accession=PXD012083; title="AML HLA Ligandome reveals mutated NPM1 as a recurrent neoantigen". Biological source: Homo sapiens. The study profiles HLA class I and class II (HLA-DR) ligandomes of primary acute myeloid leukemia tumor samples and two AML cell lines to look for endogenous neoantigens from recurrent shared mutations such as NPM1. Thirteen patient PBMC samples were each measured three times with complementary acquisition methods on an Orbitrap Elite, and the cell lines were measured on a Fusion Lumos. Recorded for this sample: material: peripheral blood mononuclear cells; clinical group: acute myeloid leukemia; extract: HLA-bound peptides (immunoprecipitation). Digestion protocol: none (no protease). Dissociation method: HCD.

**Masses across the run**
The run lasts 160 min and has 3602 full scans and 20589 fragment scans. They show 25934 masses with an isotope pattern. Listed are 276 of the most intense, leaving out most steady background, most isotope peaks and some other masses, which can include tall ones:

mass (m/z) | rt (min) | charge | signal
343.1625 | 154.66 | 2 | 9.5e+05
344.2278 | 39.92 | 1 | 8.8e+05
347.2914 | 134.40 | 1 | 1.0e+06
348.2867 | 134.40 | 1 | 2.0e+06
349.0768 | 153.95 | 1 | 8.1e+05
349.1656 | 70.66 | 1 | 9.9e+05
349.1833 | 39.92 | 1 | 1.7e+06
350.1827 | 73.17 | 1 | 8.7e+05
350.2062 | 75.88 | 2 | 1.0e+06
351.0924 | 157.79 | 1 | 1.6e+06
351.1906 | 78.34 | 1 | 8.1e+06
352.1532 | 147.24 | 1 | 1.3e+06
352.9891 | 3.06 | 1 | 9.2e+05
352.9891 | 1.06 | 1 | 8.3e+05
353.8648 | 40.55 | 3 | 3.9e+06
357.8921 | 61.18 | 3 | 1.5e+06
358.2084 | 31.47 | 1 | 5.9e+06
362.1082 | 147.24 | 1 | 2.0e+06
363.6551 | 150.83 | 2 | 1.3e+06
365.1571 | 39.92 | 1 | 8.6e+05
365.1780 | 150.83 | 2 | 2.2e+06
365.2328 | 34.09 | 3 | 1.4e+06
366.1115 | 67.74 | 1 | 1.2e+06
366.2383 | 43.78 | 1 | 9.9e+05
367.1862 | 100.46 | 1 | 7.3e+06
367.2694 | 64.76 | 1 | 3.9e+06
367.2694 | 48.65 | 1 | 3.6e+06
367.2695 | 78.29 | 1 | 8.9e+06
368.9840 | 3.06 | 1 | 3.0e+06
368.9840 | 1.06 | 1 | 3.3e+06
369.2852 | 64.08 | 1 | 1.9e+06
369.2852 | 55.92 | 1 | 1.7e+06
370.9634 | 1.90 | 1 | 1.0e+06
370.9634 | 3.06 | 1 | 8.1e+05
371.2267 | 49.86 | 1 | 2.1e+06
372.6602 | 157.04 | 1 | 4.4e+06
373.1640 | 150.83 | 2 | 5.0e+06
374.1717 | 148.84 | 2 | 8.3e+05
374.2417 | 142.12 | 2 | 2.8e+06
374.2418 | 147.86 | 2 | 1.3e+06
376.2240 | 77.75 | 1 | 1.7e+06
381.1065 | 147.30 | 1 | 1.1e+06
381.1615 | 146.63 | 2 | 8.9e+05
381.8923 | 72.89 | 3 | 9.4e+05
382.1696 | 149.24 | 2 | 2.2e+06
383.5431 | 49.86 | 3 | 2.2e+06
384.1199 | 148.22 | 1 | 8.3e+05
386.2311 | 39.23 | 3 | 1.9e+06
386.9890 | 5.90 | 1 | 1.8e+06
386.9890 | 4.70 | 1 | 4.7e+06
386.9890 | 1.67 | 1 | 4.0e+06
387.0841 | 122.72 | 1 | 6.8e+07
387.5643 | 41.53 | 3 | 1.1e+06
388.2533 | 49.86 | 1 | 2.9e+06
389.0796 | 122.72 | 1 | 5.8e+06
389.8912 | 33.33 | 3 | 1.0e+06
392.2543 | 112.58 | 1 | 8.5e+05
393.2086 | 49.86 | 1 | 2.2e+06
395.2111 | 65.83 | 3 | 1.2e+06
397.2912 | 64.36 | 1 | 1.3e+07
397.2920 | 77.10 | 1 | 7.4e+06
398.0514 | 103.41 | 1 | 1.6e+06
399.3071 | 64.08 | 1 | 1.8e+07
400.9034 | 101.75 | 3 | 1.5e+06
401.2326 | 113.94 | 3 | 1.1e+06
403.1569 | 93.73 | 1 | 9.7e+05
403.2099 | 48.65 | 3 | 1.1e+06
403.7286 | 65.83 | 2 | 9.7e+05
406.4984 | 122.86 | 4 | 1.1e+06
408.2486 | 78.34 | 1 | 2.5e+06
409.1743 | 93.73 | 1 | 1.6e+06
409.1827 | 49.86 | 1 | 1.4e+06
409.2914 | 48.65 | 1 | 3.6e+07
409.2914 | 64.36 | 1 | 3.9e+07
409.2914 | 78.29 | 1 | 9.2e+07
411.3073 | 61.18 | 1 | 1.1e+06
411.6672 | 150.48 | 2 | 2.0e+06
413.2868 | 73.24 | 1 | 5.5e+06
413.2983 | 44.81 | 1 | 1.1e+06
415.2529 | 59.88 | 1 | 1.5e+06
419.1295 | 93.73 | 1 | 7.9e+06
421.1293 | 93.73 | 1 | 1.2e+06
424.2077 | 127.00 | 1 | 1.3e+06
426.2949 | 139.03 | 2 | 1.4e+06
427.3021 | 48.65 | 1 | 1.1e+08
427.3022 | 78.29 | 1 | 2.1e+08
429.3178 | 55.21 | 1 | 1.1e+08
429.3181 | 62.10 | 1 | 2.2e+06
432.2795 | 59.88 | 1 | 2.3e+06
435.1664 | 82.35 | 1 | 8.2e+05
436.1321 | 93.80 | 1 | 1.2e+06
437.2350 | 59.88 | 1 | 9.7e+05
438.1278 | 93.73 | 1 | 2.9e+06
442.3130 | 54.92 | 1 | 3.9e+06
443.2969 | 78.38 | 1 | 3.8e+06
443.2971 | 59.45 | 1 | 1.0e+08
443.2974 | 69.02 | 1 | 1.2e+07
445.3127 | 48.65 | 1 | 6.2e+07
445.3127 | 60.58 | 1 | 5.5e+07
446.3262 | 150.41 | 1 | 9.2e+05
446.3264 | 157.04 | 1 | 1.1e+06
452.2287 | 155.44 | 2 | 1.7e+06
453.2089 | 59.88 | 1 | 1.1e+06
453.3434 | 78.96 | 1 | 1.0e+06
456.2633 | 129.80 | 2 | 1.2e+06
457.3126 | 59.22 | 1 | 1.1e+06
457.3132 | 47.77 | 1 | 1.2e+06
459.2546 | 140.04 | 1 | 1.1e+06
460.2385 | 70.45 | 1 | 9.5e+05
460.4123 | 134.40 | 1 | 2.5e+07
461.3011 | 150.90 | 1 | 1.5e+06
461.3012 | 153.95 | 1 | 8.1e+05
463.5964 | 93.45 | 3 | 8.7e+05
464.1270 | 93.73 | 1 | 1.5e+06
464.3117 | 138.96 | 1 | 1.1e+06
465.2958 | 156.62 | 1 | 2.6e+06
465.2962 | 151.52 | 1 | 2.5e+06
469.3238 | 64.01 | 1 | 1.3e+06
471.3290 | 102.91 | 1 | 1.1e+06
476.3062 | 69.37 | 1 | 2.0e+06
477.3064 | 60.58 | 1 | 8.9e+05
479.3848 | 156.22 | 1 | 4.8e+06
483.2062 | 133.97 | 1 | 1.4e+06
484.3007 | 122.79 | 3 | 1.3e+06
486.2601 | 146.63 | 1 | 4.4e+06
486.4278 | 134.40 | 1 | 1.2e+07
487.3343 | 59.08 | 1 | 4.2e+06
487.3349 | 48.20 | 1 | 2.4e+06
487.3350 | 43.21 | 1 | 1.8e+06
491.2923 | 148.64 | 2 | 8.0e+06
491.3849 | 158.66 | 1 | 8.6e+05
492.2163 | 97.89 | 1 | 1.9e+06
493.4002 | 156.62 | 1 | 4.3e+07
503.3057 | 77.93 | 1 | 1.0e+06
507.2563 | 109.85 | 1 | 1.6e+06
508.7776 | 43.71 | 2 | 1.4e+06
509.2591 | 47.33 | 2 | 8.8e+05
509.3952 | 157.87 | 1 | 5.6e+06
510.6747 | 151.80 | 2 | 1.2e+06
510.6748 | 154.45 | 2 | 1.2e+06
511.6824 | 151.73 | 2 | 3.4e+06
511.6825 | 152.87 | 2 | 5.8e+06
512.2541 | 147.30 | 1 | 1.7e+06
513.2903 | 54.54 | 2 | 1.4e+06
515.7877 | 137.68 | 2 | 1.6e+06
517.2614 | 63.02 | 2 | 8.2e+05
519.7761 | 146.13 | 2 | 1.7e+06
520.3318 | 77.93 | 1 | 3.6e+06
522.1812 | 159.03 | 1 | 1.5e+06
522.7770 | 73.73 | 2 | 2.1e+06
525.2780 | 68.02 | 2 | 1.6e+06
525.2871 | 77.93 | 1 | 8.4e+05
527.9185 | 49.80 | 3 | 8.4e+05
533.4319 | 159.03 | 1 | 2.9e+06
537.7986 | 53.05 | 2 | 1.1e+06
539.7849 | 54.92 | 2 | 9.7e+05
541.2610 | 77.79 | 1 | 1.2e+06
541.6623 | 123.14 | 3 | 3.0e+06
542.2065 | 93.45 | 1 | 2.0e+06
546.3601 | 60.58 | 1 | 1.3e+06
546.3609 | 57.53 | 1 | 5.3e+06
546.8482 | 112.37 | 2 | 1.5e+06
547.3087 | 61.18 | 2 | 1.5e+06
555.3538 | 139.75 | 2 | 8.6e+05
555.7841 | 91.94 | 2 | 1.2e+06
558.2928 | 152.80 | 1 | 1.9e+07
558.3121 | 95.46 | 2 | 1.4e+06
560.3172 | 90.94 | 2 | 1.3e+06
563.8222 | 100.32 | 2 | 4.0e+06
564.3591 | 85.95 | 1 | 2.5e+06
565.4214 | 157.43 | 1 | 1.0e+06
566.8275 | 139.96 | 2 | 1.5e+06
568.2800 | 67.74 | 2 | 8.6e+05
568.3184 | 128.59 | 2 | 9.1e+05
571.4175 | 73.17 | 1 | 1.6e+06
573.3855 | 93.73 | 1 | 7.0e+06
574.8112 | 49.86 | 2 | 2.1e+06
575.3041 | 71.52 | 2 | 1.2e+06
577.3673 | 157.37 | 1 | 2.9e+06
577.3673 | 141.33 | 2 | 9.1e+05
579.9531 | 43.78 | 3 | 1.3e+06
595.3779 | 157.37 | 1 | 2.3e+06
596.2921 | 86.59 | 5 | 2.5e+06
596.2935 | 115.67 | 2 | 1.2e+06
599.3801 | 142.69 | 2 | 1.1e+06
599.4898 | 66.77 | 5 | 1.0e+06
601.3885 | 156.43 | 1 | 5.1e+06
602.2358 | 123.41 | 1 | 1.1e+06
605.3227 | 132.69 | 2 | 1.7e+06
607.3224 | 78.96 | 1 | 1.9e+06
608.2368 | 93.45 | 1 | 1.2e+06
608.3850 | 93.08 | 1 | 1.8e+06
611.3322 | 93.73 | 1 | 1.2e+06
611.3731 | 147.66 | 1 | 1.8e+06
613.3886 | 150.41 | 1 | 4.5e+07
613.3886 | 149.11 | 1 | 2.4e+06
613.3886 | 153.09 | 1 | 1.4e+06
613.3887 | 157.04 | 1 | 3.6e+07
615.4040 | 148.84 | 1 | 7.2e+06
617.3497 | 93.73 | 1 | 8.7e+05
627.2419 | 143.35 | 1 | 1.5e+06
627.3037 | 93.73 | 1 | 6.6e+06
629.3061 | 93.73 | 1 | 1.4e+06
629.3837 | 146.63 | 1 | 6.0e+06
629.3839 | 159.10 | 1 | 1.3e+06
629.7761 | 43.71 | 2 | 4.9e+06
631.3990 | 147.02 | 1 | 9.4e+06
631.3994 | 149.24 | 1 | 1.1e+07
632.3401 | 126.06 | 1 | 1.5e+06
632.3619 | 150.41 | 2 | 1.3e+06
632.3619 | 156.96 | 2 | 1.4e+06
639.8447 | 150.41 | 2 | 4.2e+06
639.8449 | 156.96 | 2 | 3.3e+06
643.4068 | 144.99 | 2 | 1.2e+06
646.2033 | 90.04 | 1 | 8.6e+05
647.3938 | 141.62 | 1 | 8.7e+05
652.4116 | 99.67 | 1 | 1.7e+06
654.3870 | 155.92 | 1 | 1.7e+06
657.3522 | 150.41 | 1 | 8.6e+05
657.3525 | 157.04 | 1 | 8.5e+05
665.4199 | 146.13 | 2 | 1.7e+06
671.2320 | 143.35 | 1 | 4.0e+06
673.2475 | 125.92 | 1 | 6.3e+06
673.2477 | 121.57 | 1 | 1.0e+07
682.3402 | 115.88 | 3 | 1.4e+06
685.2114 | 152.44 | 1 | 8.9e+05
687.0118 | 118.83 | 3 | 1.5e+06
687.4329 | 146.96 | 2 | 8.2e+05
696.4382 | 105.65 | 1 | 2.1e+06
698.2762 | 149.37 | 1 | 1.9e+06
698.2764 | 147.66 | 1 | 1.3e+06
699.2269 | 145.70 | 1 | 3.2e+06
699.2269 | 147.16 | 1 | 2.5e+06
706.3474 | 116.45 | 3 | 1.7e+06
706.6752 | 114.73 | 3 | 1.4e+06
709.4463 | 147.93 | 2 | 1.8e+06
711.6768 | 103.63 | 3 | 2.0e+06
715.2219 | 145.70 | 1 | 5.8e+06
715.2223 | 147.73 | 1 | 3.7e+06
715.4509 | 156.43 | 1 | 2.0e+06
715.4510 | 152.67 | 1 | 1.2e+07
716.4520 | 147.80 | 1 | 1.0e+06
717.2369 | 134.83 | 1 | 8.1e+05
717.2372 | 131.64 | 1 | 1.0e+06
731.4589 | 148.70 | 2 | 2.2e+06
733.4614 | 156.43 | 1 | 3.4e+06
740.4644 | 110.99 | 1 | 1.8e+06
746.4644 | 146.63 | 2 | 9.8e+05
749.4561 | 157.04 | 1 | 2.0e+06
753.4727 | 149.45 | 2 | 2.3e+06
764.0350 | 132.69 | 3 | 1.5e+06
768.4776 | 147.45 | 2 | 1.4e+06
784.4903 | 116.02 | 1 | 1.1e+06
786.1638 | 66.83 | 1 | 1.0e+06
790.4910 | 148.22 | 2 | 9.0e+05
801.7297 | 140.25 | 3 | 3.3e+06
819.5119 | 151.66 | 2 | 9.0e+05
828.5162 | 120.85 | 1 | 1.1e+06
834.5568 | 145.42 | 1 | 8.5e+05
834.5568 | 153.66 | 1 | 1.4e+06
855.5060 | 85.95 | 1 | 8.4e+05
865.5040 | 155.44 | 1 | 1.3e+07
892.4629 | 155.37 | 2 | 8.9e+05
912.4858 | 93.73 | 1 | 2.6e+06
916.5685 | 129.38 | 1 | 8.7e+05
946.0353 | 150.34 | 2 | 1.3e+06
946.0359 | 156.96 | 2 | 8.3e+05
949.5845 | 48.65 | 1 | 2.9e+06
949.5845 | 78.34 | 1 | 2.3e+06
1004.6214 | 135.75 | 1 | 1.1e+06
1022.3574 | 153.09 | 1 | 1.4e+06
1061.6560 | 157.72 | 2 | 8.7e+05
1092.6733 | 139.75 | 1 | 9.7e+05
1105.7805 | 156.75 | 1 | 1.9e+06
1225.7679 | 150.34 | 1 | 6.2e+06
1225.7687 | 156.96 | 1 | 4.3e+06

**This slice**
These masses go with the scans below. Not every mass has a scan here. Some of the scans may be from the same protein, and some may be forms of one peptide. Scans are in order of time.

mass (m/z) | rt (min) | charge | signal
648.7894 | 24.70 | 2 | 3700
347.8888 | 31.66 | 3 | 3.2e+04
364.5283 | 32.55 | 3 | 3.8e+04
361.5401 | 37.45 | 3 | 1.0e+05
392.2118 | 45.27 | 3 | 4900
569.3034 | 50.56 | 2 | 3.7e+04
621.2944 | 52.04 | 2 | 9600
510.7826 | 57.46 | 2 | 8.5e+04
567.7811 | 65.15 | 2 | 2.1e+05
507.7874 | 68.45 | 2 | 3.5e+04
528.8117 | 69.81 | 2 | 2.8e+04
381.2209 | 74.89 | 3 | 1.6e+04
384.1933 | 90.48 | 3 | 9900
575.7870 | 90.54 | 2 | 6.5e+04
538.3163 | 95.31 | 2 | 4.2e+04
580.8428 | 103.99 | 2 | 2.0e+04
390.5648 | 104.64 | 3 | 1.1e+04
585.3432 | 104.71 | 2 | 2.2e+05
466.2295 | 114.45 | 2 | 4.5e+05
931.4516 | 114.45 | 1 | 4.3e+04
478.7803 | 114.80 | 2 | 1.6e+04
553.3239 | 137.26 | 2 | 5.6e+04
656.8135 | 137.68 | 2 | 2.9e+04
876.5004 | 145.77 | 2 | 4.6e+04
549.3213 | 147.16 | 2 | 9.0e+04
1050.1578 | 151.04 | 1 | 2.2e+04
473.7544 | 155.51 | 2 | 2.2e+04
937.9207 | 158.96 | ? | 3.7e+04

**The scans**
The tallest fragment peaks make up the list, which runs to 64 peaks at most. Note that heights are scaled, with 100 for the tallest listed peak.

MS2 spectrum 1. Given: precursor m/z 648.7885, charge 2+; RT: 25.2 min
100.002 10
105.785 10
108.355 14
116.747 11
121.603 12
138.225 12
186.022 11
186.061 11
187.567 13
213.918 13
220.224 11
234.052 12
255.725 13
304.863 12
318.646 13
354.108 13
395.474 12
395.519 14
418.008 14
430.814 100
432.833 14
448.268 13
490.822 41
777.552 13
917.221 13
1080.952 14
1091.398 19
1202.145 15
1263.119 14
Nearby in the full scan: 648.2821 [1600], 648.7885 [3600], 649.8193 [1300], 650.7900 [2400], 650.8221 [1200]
Ions assigned: -
Call: none found

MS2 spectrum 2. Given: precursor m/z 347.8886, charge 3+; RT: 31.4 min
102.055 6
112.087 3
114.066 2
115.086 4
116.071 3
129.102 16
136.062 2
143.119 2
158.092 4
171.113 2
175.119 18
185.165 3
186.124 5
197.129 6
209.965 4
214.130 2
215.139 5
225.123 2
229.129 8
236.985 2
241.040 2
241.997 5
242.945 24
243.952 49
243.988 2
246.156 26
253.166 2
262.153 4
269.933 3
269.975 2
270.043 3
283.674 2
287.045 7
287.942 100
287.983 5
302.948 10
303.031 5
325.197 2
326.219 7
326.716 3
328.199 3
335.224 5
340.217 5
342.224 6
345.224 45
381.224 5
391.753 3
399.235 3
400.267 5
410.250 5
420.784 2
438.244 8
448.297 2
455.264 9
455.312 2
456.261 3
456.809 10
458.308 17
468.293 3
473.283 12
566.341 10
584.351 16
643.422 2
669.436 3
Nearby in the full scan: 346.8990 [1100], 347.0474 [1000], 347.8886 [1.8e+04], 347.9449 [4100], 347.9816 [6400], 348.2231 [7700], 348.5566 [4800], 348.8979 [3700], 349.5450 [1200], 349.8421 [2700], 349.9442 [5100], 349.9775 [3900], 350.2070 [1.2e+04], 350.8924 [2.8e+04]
Ions assigned: a(1) at 102.06, imm R-NH3 at 112.09, y(1)-NH3 at 158.09, y(1) at 175.12, a(2) at 215.14, b(2)-H2O at 225.12, y(2)-NH3 at 229.13, y(2) at 246.16, b(5)-H2O^2 at 283.67, y(3)-NH3 at 328.20, b(6)-H2O^2 at 340.22, internal RGK at 342.22, y(3) at 345.22, b(3)-H2O at 381.22, y(7)-NH3^2 at 391.75, b(3) at 399.24, y(7)^2 at 400.27, b(4)-H2O at 438.24, y(8)-NH3^2 at 448.30, internal LRGK at 455.31, b(4) at 456.26, y(8)^2 at 456.81, y(4) at 458.31, b(5)-H2O at 566.34, b(5) at 584.35, y(6) at 643.42
Call: ELRGKLVAR
Assignment confidence: almost certain

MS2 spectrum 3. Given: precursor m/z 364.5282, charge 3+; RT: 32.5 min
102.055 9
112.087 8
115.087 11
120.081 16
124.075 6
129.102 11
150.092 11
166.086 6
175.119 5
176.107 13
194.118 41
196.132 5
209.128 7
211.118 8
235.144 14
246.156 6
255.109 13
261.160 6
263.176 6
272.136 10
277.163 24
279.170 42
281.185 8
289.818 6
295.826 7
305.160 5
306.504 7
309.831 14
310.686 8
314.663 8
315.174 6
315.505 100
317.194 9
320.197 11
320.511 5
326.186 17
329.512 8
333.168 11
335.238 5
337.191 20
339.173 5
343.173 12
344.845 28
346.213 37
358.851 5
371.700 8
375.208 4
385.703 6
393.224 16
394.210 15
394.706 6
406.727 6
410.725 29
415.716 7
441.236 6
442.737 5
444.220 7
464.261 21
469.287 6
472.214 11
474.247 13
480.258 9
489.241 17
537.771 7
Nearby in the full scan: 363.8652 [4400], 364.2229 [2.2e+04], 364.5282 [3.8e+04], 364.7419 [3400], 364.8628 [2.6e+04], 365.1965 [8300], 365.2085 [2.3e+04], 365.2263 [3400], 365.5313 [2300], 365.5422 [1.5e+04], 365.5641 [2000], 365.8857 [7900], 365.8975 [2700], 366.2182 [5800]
Ions assigned: imm E at 102.06, imm R-NH3 at 112.09, imm F at 120.08, y(1) at 166.09, b(2)-NH3 at 255.11, b(2) at 272.14, y(2)-NH3 at 305.16, y(5)^2 at 310.69, b(5)^2 at 314.66, a(3) at 315.17, y(8)^3 at 326.19, b(3) at 343.17, p-NH3^3 at 358.85, y(6)^2 at 375.21, b(7)^2 at 385.70, y(3) at 393.22, y(7)^2 at 410.73, a(4) at 444.22, y(4) at 464.26, b(4) at 472.21, y(8)-NH3^2 at 480.26
Call: DRAERAARF
Assignment confidence: almost certain

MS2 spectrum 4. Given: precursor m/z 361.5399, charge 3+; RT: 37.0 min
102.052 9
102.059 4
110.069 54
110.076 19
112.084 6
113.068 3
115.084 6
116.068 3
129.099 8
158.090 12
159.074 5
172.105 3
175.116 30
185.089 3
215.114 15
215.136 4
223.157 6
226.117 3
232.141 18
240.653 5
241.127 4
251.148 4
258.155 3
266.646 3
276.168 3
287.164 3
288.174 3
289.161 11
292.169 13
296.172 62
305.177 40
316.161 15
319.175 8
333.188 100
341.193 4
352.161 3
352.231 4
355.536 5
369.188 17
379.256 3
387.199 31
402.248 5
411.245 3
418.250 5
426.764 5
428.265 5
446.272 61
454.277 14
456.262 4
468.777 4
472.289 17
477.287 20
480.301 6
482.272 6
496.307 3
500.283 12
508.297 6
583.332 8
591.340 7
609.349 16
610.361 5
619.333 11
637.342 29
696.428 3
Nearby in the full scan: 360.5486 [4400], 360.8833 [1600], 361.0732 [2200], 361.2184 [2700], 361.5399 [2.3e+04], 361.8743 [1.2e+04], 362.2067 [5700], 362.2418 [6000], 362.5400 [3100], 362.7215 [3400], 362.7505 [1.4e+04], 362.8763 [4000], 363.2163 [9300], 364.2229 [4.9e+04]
Ions assigned: y(2)-NH3 at 215.11, internal LH-CO at 223.16, y(2) at 232.14, internal LH at 251.15, internal TR at 258.16, y(5)^2 at 292.17, y(3)-NH3 at 316.16, b(5)^2 at 319.18, y(3) at 333.19, p-H2O^3 at 355.54, b(3)-H2O at 369.19, b(3) at 387.20, y(7)-NH3^2 at 418.25, y(7)^2 at 426.76, y(4)-H2O at 428.27, y(4) at 446.27, y(8)-NH3^2 at 468.78, a(4) at 472.29, y(8)^2 at 477.29, b(4)-H2O at 482.27, b(4) at 500.28, internal TRLH at 508.30, y(5) at 583.33, a(5) at 609.35, b(5)-H2O at 619.33, b(5) at 637.34
Call: ETRLHITGR
Assignment confidence: almost certain

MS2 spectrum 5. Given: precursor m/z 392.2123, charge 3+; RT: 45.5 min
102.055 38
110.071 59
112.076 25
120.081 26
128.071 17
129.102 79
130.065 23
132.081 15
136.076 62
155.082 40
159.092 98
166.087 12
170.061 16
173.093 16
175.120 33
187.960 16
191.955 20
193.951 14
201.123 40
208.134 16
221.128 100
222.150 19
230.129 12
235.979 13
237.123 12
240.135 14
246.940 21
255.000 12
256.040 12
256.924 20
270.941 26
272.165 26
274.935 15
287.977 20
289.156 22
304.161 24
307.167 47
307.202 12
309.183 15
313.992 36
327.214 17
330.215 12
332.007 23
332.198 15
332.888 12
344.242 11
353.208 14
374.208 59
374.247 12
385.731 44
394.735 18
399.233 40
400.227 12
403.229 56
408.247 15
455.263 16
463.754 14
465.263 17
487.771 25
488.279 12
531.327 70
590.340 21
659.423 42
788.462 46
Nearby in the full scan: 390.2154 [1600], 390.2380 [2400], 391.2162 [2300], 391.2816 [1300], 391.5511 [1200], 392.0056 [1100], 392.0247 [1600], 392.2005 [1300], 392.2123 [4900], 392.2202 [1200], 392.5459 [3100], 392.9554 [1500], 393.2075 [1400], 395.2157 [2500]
Ions assigned: a(1) at 102.06, imm W at 159.09, a(2) at 173.09, y(1) at 175.12, y(2) at 304.16, y(5)^2 at 330.22, y(6)-H2O^2 at 385.73, y(6)^2 at 394.74, y(3) at 403.23, y(7)^2 at 487.77, y(4) at 531.33, y(5) at 659.42, y(6) at 788.46
Call: EAWEKKVER
Assignment confidence: almost certain

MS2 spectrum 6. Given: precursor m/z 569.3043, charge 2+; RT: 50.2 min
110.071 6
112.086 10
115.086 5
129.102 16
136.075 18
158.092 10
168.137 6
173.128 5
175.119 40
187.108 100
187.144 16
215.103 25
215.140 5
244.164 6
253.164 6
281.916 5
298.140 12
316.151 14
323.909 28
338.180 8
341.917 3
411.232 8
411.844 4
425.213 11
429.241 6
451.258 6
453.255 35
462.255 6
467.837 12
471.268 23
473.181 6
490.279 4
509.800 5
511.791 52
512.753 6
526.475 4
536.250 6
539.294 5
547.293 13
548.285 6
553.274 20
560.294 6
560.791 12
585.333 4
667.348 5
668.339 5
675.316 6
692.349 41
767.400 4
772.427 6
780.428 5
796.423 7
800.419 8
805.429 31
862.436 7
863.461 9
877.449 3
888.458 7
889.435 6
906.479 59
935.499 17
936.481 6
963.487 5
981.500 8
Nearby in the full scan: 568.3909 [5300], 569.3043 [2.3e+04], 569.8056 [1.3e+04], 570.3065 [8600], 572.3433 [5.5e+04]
Ions assigned: imm R-NH3 at 112.09, imm Y at 136.08, y(1)-NH3 at 158.09, y(1) at 175.12, a(2) at 187.11, internal TI-CO at 187.14, b(2) at 215.10, internal TI at 215.14, b(3)-H2O at 298.14, b(3) at 316.15, y(2) at 338.18, y(3) at 425.21, b(4) at 429.24, y(7)-H2O^2 at 453.26, y(7)^2 at 462.26, y(8)^2 at 511.79, y(4)-NH3 at 536.25, y(4) at 553.27, p-H2O^2 at 560.29, p-NH3^2 at 560.79, b(5) at 585.33, y(5)-NH3 at 692.35, a(7) at 772.43, b(7) at 800.42, y(6)-NH3 at 805.43, y(7)-NH3 at 906.48, a(8) at 935.50, b(8) at 963.49
Call: DVTIRQSYR
Assignment confidence: almost certain

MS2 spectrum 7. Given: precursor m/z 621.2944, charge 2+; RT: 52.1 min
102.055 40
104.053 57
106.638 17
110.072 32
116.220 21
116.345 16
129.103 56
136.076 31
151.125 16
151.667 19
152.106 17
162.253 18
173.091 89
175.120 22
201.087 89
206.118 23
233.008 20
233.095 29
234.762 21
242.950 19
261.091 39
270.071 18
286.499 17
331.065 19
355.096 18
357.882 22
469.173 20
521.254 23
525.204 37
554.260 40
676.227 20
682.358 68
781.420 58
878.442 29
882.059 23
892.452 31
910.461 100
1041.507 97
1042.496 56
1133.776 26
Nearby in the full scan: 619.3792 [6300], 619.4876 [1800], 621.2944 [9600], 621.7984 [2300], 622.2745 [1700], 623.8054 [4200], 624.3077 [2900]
Ions assigned: imm E at 102.06, imm M at 104.05, imm Y at 136.08, a(2) at 173.09, b(2) at 201.09, internal EM-CO at 233.10, internal EM at 261.09, y(8)^2 at 521.25, y(4) at 554.26, y(5) at 682.36, y(6) at 781.42, y(7)-H2O at 892.45, y(7) at 910.46, y(8) at 1041.51, b(9)-H2O at 1042.50
Call: AEMEVKRESY
Assignment confidence: highly likely

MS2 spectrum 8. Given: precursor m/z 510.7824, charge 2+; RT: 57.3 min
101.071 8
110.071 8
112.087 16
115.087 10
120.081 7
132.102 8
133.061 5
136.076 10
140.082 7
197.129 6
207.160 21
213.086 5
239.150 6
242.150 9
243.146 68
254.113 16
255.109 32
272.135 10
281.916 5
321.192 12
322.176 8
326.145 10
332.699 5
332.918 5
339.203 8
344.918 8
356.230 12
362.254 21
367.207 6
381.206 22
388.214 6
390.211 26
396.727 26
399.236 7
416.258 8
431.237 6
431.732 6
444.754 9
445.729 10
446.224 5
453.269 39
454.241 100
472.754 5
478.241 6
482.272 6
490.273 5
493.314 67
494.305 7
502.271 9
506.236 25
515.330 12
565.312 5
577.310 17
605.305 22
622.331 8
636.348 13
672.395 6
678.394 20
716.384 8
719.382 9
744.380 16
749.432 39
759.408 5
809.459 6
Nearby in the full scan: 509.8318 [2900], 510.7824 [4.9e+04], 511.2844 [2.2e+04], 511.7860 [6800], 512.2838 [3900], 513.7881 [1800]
Ions assigned: imm Q at 101.07, imm R-NH3 at 112.09, y(1) at 132.10, imm Y at 136.08, y(2)-H2O at 242.15, b(2)-NH3 at 255.11, b(2) at 272.14, b(3)-NH3 at 326.15, b(6)^2 at 381.21, y(3)-NH3 at 399.24, y(3) at 416.26, y(7)-NH3^2 at 444.75, y(7)^2 at 453.27, a(4) at 478.24, p-NH3^2 at 502.27, b(4) at 506.24, y(4) at 515.33, a(5) at 577.31, b(5) at 605.31, y(5) at 678.39, b(6)-NH3 at 744.38, y(6) at 749.43
Call: DRAYVRQL
Assignment confidence: almost certain

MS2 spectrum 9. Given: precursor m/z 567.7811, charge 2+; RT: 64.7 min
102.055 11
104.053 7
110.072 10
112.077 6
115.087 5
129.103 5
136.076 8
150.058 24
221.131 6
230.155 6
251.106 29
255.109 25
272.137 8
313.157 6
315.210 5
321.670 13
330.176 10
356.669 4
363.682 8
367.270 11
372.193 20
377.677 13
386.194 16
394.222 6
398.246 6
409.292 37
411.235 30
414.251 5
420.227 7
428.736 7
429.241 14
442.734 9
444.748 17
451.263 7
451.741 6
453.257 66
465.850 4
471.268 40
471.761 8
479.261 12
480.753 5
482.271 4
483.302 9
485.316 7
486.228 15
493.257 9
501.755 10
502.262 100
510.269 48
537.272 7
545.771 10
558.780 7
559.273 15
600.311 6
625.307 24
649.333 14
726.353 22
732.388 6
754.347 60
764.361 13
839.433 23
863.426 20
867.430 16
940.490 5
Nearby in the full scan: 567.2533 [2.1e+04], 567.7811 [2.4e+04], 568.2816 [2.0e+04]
Ions assigned: imm E at 102.06, imm M at 104.05, y(1) at 150.06, y(2) at 251.11, b(2)-NH3 at 255.11, b(2) at 272.14, b(5)-NH3^2 at 313.16, b(5)^2 at 321.67, b(6)-NH3^2 at 377.68, b(6)^2 at 386.19, b(7)^2 at 442.73, b(4) at 486.23, b(8)^2 at 493.26, y(8)-NH3^2 at 501.76, y(8)^2 at 510.27, p-H2O^2 at 558.78, p-NH3^2 at 559.27, b(5)-NH3 at 625.31, y(5) at 649.33, b(6)-NH3 at 754.35, y(6) at 764.36, y(7) at 863.43, b(7)-NH3 at 867.43
Call: DRVDREITM
Assignment confidence: almost certain

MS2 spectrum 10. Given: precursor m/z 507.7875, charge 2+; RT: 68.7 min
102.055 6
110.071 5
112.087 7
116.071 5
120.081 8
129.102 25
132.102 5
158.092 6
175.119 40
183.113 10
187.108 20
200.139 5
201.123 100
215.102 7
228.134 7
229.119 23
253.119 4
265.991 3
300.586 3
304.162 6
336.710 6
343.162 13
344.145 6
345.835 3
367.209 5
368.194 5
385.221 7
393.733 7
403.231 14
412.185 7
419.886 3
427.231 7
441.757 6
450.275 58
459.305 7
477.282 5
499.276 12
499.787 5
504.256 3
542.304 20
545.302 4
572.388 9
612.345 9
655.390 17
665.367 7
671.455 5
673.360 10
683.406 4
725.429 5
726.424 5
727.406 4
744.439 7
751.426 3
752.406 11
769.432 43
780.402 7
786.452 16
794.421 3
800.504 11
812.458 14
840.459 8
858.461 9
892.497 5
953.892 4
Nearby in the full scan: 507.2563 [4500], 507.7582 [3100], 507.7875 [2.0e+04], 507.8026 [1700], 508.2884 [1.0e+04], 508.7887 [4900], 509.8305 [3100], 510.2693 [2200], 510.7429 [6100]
Ions assigned: imm E at 102.06, imm R-NH3 at 112.09, y(1)-NH3 at 158.09, y(1) at 175.12, internal LN-CO at 200.14, a(2) at 201.12, internal LN at 228.13, b(2) at 229.12, y(2) at 304.16, y(5)^2 at 336.71, b(3) at 343.16, y(3)-H2O at 385.22, y(6)^2 at 393.73, y(3) at 403.23, y(7)-NH3^2 at 441.76, y(7)^2 at 450.28, p-NH3^2 at 499.28, y(4)-NH3 at 542.30, b(5) at 612.35, y(5)-NH3 at 655.39, y(6)-NH3 at 769.43, y(6) at 786.45, a(7) at 812.46, b(7) at 840.46
Call: DLNIRVER
Assignment confidence: almost certain

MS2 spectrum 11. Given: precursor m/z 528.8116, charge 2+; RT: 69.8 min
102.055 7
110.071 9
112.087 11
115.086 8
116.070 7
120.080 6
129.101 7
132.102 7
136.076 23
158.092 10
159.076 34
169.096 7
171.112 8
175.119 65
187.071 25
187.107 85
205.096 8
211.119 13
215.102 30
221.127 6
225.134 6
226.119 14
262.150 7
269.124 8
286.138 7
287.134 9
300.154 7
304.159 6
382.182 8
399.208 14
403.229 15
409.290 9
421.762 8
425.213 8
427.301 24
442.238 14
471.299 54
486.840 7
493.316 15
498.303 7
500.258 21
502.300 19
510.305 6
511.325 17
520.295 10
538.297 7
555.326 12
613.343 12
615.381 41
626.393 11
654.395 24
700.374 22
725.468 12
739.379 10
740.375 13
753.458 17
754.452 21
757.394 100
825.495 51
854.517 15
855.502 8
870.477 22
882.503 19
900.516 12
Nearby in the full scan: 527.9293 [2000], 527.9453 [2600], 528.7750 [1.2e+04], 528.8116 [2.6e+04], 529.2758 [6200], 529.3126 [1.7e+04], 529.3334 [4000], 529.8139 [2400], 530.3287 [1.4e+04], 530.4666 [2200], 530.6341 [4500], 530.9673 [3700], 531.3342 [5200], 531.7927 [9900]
Ions assigned: imm E at 102.06, imm R-NH3 at 112.09, y(1)-NH3 at 158.09, internal VA at 171.11, y(1) at 175.12, a(2) at 187.11, b(2) at 215.10, b(3) at 286.14, y(2)-NH3 at 287.13, y(2) at 304.16, y(3) at 403.23, y(7)^2 at 421.76, b(4)-NH3 at 425.21, b(4) at 442.24, y(8)^2 at 471.30, y(4) at 502.30, p-NH3^2 at 520.30, b(5)-NH3 at 538.30, b(5) at 555.33, y(5) at 615.38, a(6) at 626.39, b(6) at 654.40, a(7) at 725.47, b(7) at 753.46, y(6)-NH3 at 754.45, y(7)-NH3 at 825.50, b(8) at 882.50
Call: DVARLVVER
Assignment confidence: almost certain

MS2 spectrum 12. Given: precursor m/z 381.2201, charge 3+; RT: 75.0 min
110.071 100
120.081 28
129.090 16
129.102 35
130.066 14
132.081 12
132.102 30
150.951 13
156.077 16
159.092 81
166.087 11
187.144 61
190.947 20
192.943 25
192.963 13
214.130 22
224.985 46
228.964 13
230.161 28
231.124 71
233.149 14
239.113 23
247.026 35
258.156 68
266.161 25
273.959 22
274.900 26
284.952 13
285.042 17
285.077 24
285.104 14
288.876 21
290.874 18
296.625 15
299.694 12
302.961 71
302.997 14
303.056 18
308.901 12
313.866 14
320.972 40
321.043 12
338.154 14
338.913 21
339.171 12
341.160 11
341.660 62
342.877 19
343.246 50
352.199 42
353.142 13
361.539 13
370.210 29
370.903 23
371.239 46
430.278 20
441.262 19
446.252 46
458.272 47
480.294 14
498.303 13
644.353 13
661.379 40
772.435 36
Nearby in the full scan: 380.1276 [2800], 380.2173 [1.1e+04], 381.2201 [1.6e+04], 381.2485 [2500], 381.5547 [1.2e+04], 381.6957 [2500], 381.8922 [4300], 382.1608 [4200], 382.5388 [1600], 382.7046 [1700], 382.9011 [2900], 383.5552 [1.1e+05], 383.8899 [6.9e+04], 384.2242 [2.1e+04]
Ions assigned: imm H at 110.07, y(1) at 132.10, imm W at 159.09, a(2) at 230.16, y(2) at 233.15, b(2) at 258.16, a(3) at 343.25, y(3)-H2O at 352.20, y(3) at 370.21, b(3) at 371.24, a(4) at 430.28, b(7)-H2O^2 at 446.25, b(4) at 458.27, y(4)-H2O at 480.29, y(4) at 498.30, b(5) at 644.35, b(6) at 772.44
Call: RTLSWKHTL
Assignment confidence: almost certain

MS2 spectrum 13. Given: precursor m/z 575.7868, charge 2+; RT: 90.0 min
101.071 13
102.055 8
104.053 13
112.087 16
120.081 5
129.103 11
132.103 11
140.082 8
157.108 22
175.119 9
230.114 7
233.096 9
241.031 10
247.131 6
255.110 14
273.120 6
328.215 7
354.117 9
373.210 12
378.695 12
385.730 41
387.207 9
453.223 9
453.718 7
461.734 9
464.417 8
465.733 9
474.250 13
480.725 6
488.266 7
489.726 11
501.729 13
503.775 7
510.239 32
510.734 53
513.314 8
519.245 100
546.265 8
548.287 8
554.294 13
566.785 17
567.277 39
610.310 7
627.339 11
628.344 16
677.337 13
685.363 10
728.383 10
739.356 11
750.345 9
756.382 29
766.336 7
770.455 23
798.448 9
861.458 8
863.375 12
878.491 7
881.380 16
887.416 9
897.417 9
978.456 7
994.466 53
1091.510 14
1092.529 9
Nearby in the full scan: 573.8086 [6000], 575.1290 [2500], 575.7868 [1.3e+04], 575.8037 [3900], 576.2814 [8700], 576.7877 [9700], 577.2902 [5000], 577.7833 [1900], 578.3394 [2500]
Ions assigned: imm E at 102.06, imm M at 104.05, imm R-NH3 at 112.09, imm F at 120.08, y(1) at 132.10, y(2) at 247.13, b(6)-NH3^2 at 378.70, b(6)^2 at 387.21, b(4) at 488.27, b(8)-NH3^2 at 501.73, b(8)^2 at 510.24, p-H2O^2 at 566.79, p-NH3^2 at 567.28, b(5)-NH3 at 627.34, y(6) at 750.35, b(6)-NH3 at 756.38, b(7)-NH3 at 887.42, y(7) at 897.42, y(8) at 994.47
Call: RPFSREMDL
Assignment confidence: almost certain

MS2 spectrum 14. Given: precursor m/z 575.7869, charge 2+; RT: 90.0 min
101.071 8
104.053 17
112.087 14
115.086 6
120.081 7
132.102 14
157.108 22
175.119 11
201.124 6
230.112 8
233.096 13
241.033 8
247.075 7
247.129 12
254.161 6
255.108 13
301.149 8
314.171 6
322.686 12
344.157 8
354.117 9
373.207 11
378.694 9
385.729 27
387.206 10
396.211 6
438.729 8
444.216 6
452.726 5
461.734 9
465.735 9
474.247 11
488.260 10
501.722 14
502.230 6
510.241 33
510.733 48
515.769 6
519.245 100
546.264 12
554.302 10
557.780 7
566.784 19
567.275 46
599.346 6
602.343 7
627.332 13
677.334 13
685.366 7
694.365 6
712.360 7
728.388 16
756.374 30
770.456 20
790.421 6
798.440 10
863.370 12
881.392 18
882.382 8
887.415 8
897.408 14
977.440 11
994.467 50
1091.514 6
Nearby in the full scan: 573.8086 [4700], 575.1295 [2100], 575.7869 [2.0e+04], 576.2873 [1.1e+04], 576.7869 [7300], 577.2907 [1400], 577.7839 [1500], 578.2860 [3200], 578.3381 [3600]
Same precursor as scan 13 and at about the same time. Recurring here: scan 13's b(4), b(6)^2, b(8)^2, y(1), y(2), y(7) and y(8).
Ions assigned: imm M at 104.05, imm R-NH3 at 112.09, imm F at 120.08, y(1) at 132.10, y(2) at 247.13, b(2) at 254.16, b(5)-NH3^2 at 314.17, b(5)^2 at 322.69, b(6)-NH3^2 at 378.69, b(6)^2 at 387.21, b(7)-NH3^2 at 444.22, b(7)^2 at 452.73, b(4) at 488.26, b(8)-NH3^2 at 501.72, b(8)^2 at 510.24, p-H2O^2 at 566.78, p-NH3^2 at 567.28, b(5)-NH3 at 627.33, b(6)-NH3 at 756.37, b(7)-NH3 at 887.42, y(7) at 897.41, y(8)-NH3 at 977.44, y(8) at 994.47
Call: RPFSREMDL
Assignment confidence: almost certain

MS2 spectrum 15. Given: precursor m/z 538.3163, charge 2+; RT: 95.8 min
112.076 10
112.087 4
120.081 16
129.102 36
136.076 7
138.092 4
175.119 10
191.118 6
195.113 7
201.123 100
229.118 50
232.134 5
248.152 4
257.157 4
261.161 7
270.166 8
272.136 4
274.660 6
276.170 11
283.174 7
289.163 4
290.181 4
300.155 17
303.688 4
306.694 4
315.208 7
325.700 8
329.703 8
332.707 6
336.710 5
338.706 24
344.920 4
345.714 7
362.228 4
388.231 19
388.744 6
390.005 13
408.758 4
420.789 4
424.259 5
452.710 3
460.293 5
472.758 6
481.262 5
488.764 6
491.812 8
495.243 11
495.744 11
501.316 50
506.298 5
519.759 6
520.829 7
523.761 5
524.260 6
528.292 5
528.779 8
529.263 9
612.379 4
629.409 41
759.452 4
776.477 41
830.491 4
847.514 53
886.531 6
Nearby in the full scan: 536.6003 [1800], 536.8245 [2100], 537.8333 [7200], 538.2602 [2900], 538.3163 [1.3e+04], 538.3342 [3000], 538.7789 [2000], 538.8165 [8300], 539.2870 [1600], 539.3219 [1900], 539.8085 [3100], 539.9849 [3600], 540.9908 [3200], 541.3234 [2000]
Ions assigned: imm R-NH3 at 112.09, imm F at 120.08, y(1) at 175.12, a(2) at 201.12, b(2) at 229.12, y(2)-NH3 at 272.14, internal FK at 276.17, y(2) at 289.16, b(3) at 300.16, y(5)-NH3^2 at 306.69, y(5)^2 at 315.21, y(3) at 388.23, y(6)^2 at 388.74, y(7)^2 at 424.26, internal IAFK at 460.29, y(4) at 501.32, y(5)-NH3 at 612.38, y(5) at 629.41, y(6)-NH3 at 759.45, y(6) at 776.48, y(7)-NH3 at 830.49, y(7) at 847.51
Call: DIAFKIVNR
Assignment confidence: almost certain

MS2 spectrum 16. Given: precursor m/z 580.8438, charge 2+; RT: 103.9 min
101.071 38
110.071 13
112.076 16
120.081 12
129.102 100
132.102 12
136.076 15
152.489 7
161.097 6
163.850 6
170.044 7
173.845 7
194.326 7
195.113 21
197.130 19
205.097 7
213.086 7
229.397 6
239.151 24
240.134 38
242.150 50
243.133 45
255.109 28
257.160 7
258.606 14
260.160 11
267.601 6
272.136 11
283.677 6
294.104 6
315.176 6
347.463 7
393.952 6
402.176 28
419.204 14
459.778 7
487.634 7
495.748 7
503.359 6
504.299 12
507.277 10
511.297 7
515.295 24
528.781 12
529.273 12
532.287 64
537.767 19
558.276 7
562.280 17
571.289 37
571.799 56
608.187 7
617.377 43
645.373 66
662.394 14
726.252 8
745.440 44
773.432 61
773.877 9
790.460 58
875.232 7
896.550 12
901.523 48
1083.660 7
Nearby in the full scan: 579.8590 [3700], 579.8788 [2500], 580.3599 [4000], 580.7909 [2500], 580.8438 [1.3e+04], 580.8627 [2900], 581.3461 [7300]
Ions assigned: imm Q at 101.07, imm F at 120.08, y(1) at 132.10, y(2)-H2O at 242.15, y(2)-NH3 at 243.13, b(2)-NH3 at 255.11, y(2) at 260.16, b(2) at 272.14, b(3)-NH3 at 402.18, b(3) at 419.20, b(8)^2 at 515.30, b(4) at 532.29, a(5) at 617.38, b(5) at 645.37, a(6) at 745.44, b(6) at 773.43, b(7) at 901.52
Call: DRFLLQKQL
Assignment confidence: almost certain

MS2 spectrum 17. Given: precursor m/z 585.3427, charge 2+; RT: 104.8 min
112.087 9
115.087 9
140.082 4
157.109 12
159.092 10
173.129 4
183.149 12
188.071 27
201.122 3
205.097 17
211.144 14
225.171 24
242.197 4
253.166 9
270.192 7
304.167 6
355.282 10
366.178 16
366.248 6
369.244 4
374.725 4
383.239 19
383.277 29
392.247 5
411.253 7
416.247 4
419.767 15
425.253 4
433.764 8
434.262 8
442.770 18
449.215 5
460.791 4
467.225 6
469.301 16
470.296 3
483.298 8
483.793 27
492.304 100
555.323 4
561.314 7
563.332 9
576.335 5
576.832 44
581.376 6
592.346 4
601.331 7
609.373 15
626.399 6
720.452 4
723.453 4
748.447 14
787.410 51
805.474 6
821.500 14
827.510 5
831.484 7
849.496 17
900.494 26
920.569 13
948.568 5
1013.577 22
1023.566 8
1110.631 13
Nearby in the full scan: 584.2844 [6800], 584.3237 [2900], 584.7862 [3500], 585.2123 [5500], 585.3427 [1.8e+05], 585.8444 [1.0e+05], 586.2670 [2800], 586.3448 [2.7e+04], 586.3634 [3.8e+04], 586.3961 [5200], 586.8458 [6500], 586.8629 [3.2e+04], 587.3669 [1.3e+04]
Ions assigned: imm R-NH3 at 112.09, imm W at 159.09, internal TV-CO at 173.13, internal IP-CO at 183.15, internal TV at 201.12, y(1) at 205.10, internal IP at 211.14, a(2) at 242.20, b(2)-NH3 at 253.17, b(2) at 270.19, y(2) at 304.17, a(3) at 355.28, b(3)-NH3 at 366.25, b(6)-NH3^2 at 374.73, b(6)^2 at 383.24, b(3) at 383.28, b(7)-NH3^2 at 425.25, b(7)^2 at 433.76, b(7)^2 iso1 at 434.26, b(8)^2 at 483.30, y(4) at 561.31, p-H2O^2 at 576.34, p-NH3^2 at 576.83, a(5) at 581.38, b(5)-NH3 at 592.35, b(5) at 609.37, b(6)-NH3 at 748.45, y(6) at 787.41, b(7)-NH3 at 849.50, y(7) at 900.49, b(8)-NH3 at 948.57, y(8) at 1013.58
Call: RLIPERTVW
Assignment confidence: almost certain

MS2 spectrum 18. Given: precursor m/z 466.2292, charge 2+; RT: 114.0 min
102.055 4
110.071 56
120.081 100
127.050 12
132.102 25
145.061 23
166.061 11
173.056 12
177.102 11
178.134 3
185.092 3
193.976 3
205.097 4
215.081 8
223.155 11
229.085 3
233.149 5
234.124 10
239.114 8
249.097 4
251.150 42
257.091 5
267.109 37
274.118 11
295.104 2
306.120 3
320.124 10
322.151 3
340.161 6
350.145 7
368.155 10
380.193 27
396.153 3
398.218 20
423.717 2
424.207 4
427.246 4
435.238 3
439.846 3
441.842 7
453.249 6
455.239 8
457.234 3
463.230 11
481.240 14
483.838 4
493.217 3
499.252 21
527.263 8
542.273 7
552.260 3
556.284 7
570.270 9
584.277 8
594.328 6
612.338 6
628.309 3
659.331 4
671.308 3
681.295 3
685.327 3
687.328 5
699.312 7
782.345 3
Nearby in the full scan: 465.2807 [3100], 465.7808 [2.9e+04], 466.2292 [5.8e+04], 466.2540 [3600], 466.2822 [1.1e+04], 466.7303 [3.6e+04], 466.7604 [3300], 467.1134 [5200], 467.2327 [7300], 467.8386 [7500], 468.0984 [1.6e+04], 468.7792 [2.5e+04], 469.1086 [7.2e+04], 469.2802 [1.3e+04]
Ions assigned: imm E at 102.06, imm H at 110.07, imm F at 120.08, y(1) at 132.10, a(2) at 145.06, b(2) at 173.06, internal GF-CO at 177.10, internal GF at 205.10, internal LH-CO at 223.16, y(2) at 233.15, internal HE-CO at 239.11, internal HE-H2O at 249.10, internal LH at 251.15, internal HE at 267.11, b(3) at 320.12, internal HET-H2O at 350.15, internal HET at 368.16, internal LHE at 380.19, internal FLH at 398.22, internal GFLH at 455.24, y(4)-H2O at 481.24, y(4) at 499.25, internal FLHE at 527.26, a(5) at 542.27, b(5)-H2O at 552.26, b(5) at 570.27, y(5)-H2O at 594.33, y(5) at 612.34, b(6)-H2O at 681.30, b(6) at 699.31, b(7)-H2O at 782.35
Call: DGFLHETL
Assignment confidence: highly likely

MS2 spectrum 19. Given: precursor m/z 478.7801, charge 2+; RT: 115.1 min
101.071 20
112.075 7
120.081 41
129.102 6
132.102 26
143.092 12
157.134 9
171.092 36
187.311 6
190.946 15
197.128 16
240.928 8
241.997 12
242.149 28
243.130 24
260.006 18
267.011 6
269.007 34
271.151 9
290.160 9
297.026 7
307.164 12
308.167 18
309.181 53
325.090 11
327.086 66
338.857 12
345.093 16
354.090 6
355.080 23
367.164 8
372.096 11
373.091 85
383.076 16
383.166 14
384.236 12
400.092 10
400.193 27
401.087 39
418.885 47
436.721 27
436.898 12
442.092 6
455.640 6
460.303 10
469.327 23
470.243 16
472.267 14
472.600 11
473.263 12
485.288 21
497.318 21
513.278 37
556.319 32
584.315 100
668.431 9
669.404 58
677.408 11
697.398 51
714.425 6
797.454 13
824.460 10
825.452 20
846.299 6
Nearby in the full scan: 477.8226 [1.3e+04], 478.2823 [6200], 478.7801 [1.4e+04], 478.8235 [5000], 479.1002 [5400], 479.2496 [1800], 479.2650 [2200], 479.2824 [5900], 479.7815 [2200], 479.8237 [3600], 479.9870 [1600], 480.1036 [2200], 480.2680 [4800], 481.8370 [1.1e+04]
Ions assigned: imm Q at 101.07, y(1) at 132.10, y(2)-H2O at 242.15, b(3)-NH3 at 383.17, b(3) at 400.19, b(4) at 513.28, a(5) at 556.32, b(5) at 584.32, a(6) at 669.40, b(6) at 697.40, b(7) at 825.45
Call: RENIALQL
Assignment confidence: less likely
Competing matches: RVQEALQI - less likely; DRQLALQL - less likely

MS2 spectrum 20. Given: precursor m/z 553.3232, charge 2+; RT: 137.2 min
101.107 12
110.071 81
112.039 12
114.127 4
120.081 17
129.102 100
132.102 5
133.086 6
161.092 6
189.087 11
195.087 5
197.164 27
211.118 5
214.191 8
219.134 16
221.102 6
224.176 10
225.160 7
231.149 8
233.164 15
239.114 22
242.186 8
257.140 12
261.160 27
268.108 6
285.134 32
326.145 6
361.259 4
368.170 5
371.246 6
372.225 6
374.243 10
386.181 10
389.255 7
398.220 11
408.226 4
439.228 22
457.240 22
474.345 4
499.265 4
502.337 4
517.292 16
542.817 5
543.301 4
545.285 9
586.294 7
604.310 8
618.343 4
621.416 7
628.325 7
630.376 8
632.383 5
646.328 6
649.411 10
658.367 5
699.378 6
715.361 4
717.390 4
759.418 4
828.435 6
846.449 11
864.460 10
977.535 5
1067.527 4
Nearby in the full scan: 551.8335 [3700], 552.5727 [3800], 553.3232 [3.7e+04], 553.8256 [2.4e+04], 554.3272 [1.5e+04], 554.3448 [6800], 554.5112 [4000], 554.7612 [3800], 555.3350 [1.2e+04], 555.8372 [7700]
Ions assigned: a(1) at 101.11, imm H at 110.07, imm F at 120.08, y(1) at 132.10, internal TS-CO at 161.09, internal TS at 189.09, internal HT-CO at 211.12, a(2) at 214.19, y(2) at 219.13, internal HT-H2O at 221.10, b(2)-H2O at 224.18, b(2)-NH3 at 225.16, internal LF-CO at 233.16, internal HT at 239.11, b(2) at 242.19, internal FH-CO at 257.14, internal LF at 261.16, internal FH at 285.13, internal HTS at 326.15, a(3) at 361.26, internal FHT-H2O at 368.17, b(3)-H2O at 371.25, b(3)-NH3 at 372.23, internal LFL at 374.24, internal FHT at 386.18, b(3) at 389.26, internal LFH at 398.22, internal FLF at 408.23, y(4)-H2O at 439.23, y(4) at 457.24, a(4) at 474.35, internal LFHT at 499.27, b(4) at 502.34, internal FLFH at 545.29, y(5)-H2O at 586.29, y(5) at 604.31, a(5) at 621.42, b(5)-NH3 at 632.38, b(5) at 649.41, y(6)-H2O at 699.38, y(6) at 717.39, y(7)-H2O at 846.45, y(7) at 864.46, y(8) at 977.54
Call: KLFLFHTSL
Assignment confidence: almost certain

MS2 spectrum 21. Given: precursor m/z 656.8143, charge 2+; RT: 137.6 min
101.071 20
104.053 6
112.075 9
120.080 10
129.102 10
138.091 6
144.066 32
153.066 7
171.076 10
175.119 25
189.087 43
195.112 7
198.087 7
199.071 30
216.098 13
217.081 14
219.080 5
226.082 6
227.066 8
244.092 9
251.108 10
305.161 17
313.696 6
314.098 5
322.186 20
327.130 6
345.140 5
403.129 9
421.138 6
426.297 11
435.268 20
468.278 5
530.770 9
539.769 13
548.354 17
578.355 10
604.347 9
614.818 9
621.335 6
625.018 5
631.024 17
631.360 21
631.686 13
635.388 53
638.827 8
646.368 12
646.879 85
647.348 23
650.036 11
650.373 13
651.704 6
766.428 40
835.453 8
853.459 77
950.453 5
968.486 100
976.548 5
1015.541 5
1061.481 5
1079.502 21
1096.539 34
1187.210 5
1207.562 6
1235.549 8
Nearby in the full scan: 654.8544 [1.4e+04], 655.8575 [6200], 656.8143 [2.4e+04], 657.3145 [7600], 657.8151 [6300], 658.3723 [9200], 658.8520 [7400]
Ions assigned: imm Q at 101.07, imm M at 104.05, imm F at 120.08, y(1) at 175.12, a(2) at 189.09, b(2)-H2O at 199.07, internal QD-CO at 216.10, b(2) at 217.08, internal SM at 219.08, internal QD at 244.09, y(2)-NH3 at 305.16, y(2) at 322.19, b(3)-H2O at 327.13, b(3) at 345.14, internal DSMS at 421.14, y(3) at 435.27, y(9)-H2O^2 at 539.77, y(4) at 548.35, y(5) at 635.39, y(6) at 766.43, y(7)-H2O at 835.45, y(7) at 853.46, y(8) at 968.49, y(9)-NH3 at 1079.50, y(9) at 1096.54
Call: DTQDSMSLLFR
Assignment confidence: almost certain

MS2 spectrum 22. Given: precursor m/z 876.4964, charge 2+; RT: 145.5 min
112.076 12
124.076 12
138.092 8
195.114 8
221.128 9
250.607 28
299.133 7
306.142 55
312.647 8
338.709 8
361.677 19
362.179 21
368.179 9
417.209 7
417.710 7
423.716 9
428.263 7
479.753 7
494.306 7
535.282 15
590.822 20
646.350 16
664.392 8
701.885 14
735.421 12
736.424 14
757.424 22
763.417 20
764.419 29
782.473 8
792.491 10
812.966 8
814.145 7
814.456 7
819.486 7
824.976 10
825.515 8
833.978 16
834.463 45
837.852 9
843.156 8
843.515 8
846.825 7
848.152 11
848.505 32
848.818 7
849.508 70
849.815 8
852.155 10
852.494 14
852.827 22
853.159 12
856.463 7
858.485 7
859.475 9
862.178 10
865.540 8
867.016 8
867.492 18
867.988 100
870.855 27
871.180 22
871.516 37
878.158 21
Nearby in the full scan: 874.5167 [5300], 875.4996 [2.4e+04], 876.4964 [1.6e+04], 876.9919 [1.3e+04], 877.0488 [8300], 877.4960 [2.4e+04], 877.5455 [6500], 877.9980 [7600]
Ions assigned: -
Call: unassigned

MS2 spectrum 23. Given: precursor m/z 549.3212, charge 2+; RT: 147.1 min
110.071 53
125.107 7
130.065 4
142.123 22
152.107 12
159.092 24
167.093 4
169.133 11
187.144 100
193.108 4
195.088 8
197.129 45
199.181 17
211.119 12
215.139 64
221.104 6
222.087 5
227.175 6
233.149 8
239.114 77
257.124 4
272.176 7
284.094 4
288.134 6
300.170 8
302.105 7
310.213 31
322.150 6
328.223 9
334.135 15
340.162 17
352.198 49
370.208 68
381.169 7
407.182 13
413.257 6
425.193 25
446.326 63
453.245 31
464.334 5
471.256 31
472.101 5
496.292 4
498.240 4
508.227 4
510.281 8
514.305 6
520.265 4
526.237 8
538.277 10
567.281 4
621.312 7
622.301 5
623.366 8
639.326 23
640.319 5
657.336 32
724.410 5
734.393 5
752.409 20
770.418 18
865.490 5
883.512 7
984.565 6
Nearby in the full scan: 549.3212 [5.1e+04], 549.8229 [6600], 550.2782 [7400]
Ions assigned: imm H at 110.07, imm W at 159.09, a(2) at 187.14, b(2)-H2O at 197.13, internal LL-CO at 199.18, internal TH-CO at 211.12, b(2) at 215.14, internal TH-H2O at 221.10, internal LL at 227.18, y(2) at 233.15, internal TH at 239.11, internal LW-CO at 272.18, internal WT at 288.13, internal LW at 300.17, b(3)-H2O at 310.21, internal THT-H2O at 322.15, b(3) at 328.22, internal THT at 340.16, y(3)-H2O at 352.20, y(3) at 370.21, internal WTH-H2O at 407.18, internal LLW at 413.26, internal WTH at 425.19, y(4)-H2O at 453.25, y(4) at 471.26, internal TLLW at 514.31, internal WTHT at 526.24, internal LWTH at 538.28, y(5)-H2O at 639.33, y(5) at 657.34, y(6)-H2O at 752.41, y(6) at 770.42, b(7) at 865.49, y(7) at 883.51
Call: LTLLWTHTL
Assignment confidence: almost certain

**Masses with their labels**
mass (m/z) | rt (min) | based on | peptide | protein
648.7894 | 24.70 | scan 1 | no label | -
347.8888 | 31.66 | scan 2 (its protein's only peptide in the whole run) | ELRGKLVAR | FPGT (rests on one peptide)
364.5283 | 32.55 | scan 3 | DRAERAARF | UBXN4
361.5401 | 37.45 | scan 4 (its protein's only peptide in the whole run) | ETRLHITGR | NUB1 (rests on one peptide)
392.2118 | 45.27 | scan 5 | EAWEKKVER | NCOR2
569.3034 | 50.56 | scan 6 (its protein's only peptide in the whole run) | DVTIRQSYR | GTF2B (rests on one peptide)
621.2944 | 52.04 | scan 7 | AEMEVKRESY | UBXN4
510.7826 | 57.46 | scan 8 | DRAYVRQL | SEC24C
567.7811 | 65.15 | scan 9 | DRVDREITM | NCOR2
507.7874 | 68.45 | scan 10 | DLNIRVER | UBXN4
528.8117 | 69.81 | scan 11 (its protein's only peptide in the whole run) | DVARLVVER | INTS1 (rests on one peptide)
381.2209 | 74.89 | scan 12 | RTLSWKHTL | ANAPC2
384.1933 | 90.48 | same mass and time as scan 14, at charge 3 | RPFSREMDL | FLT3
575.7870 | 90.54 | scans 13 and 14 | RPFSREMDL | FLT3
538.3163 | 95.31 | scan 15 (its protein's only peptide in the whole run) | DIAFKIVNR | CACTIN (rests on one peptide)
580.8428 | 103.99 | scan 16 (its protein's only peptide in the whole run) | DRFLLQKQL | R3HCC1 (rests on one peptide)
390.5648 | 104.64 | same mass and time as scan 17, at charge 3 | RLIPERTVW | NEK6 (or a close relative)
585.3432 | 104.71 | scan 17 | RLIPERTVW | NEK6 (or a close relative)
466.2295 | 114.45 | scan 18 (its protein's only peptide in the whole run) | DGFLHETL | FRG1 (rests on one peptide)
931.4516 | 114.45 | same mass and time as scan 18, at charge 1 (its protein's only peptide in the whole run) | DGFLHETL | FRG1 (rests on one peptide)
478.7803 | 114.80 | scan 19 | RENIALQL (only a guess) | -
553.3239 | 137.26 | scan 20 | KLFLFHTSL | SEC24C
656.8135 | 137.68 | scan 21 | DTQDSMSLLFR | MED16
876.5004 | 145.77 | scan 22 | no label | -
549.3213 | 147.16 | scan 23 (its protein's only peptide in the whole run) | LTLLWTHTL | UNC13D (rests on one peptide)
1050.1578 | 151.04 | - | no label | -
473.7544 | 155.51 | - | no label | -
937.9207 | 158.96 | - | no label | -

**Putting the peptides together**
- Scans 3, 7 and 10: 3 peptides of UBX domain-containing protein 4 (UBXN4, Q92575). These scans cover residues 194-201, 275-283 and 303-312 of its 508 residues.
- Scans 5 and 9: 2 peptides of Nuclear receptor corepressor 2 (NCOR2, Q9Y618). These scans cover residues 177-185 and 307-315 of its 2514 residues.
- Scans 8 and 20: 2 peptides of Protein transport protein Sec24C (SEC24C, P53992). These scans cover residues 638-646 and 927-934 of its 1094 residues.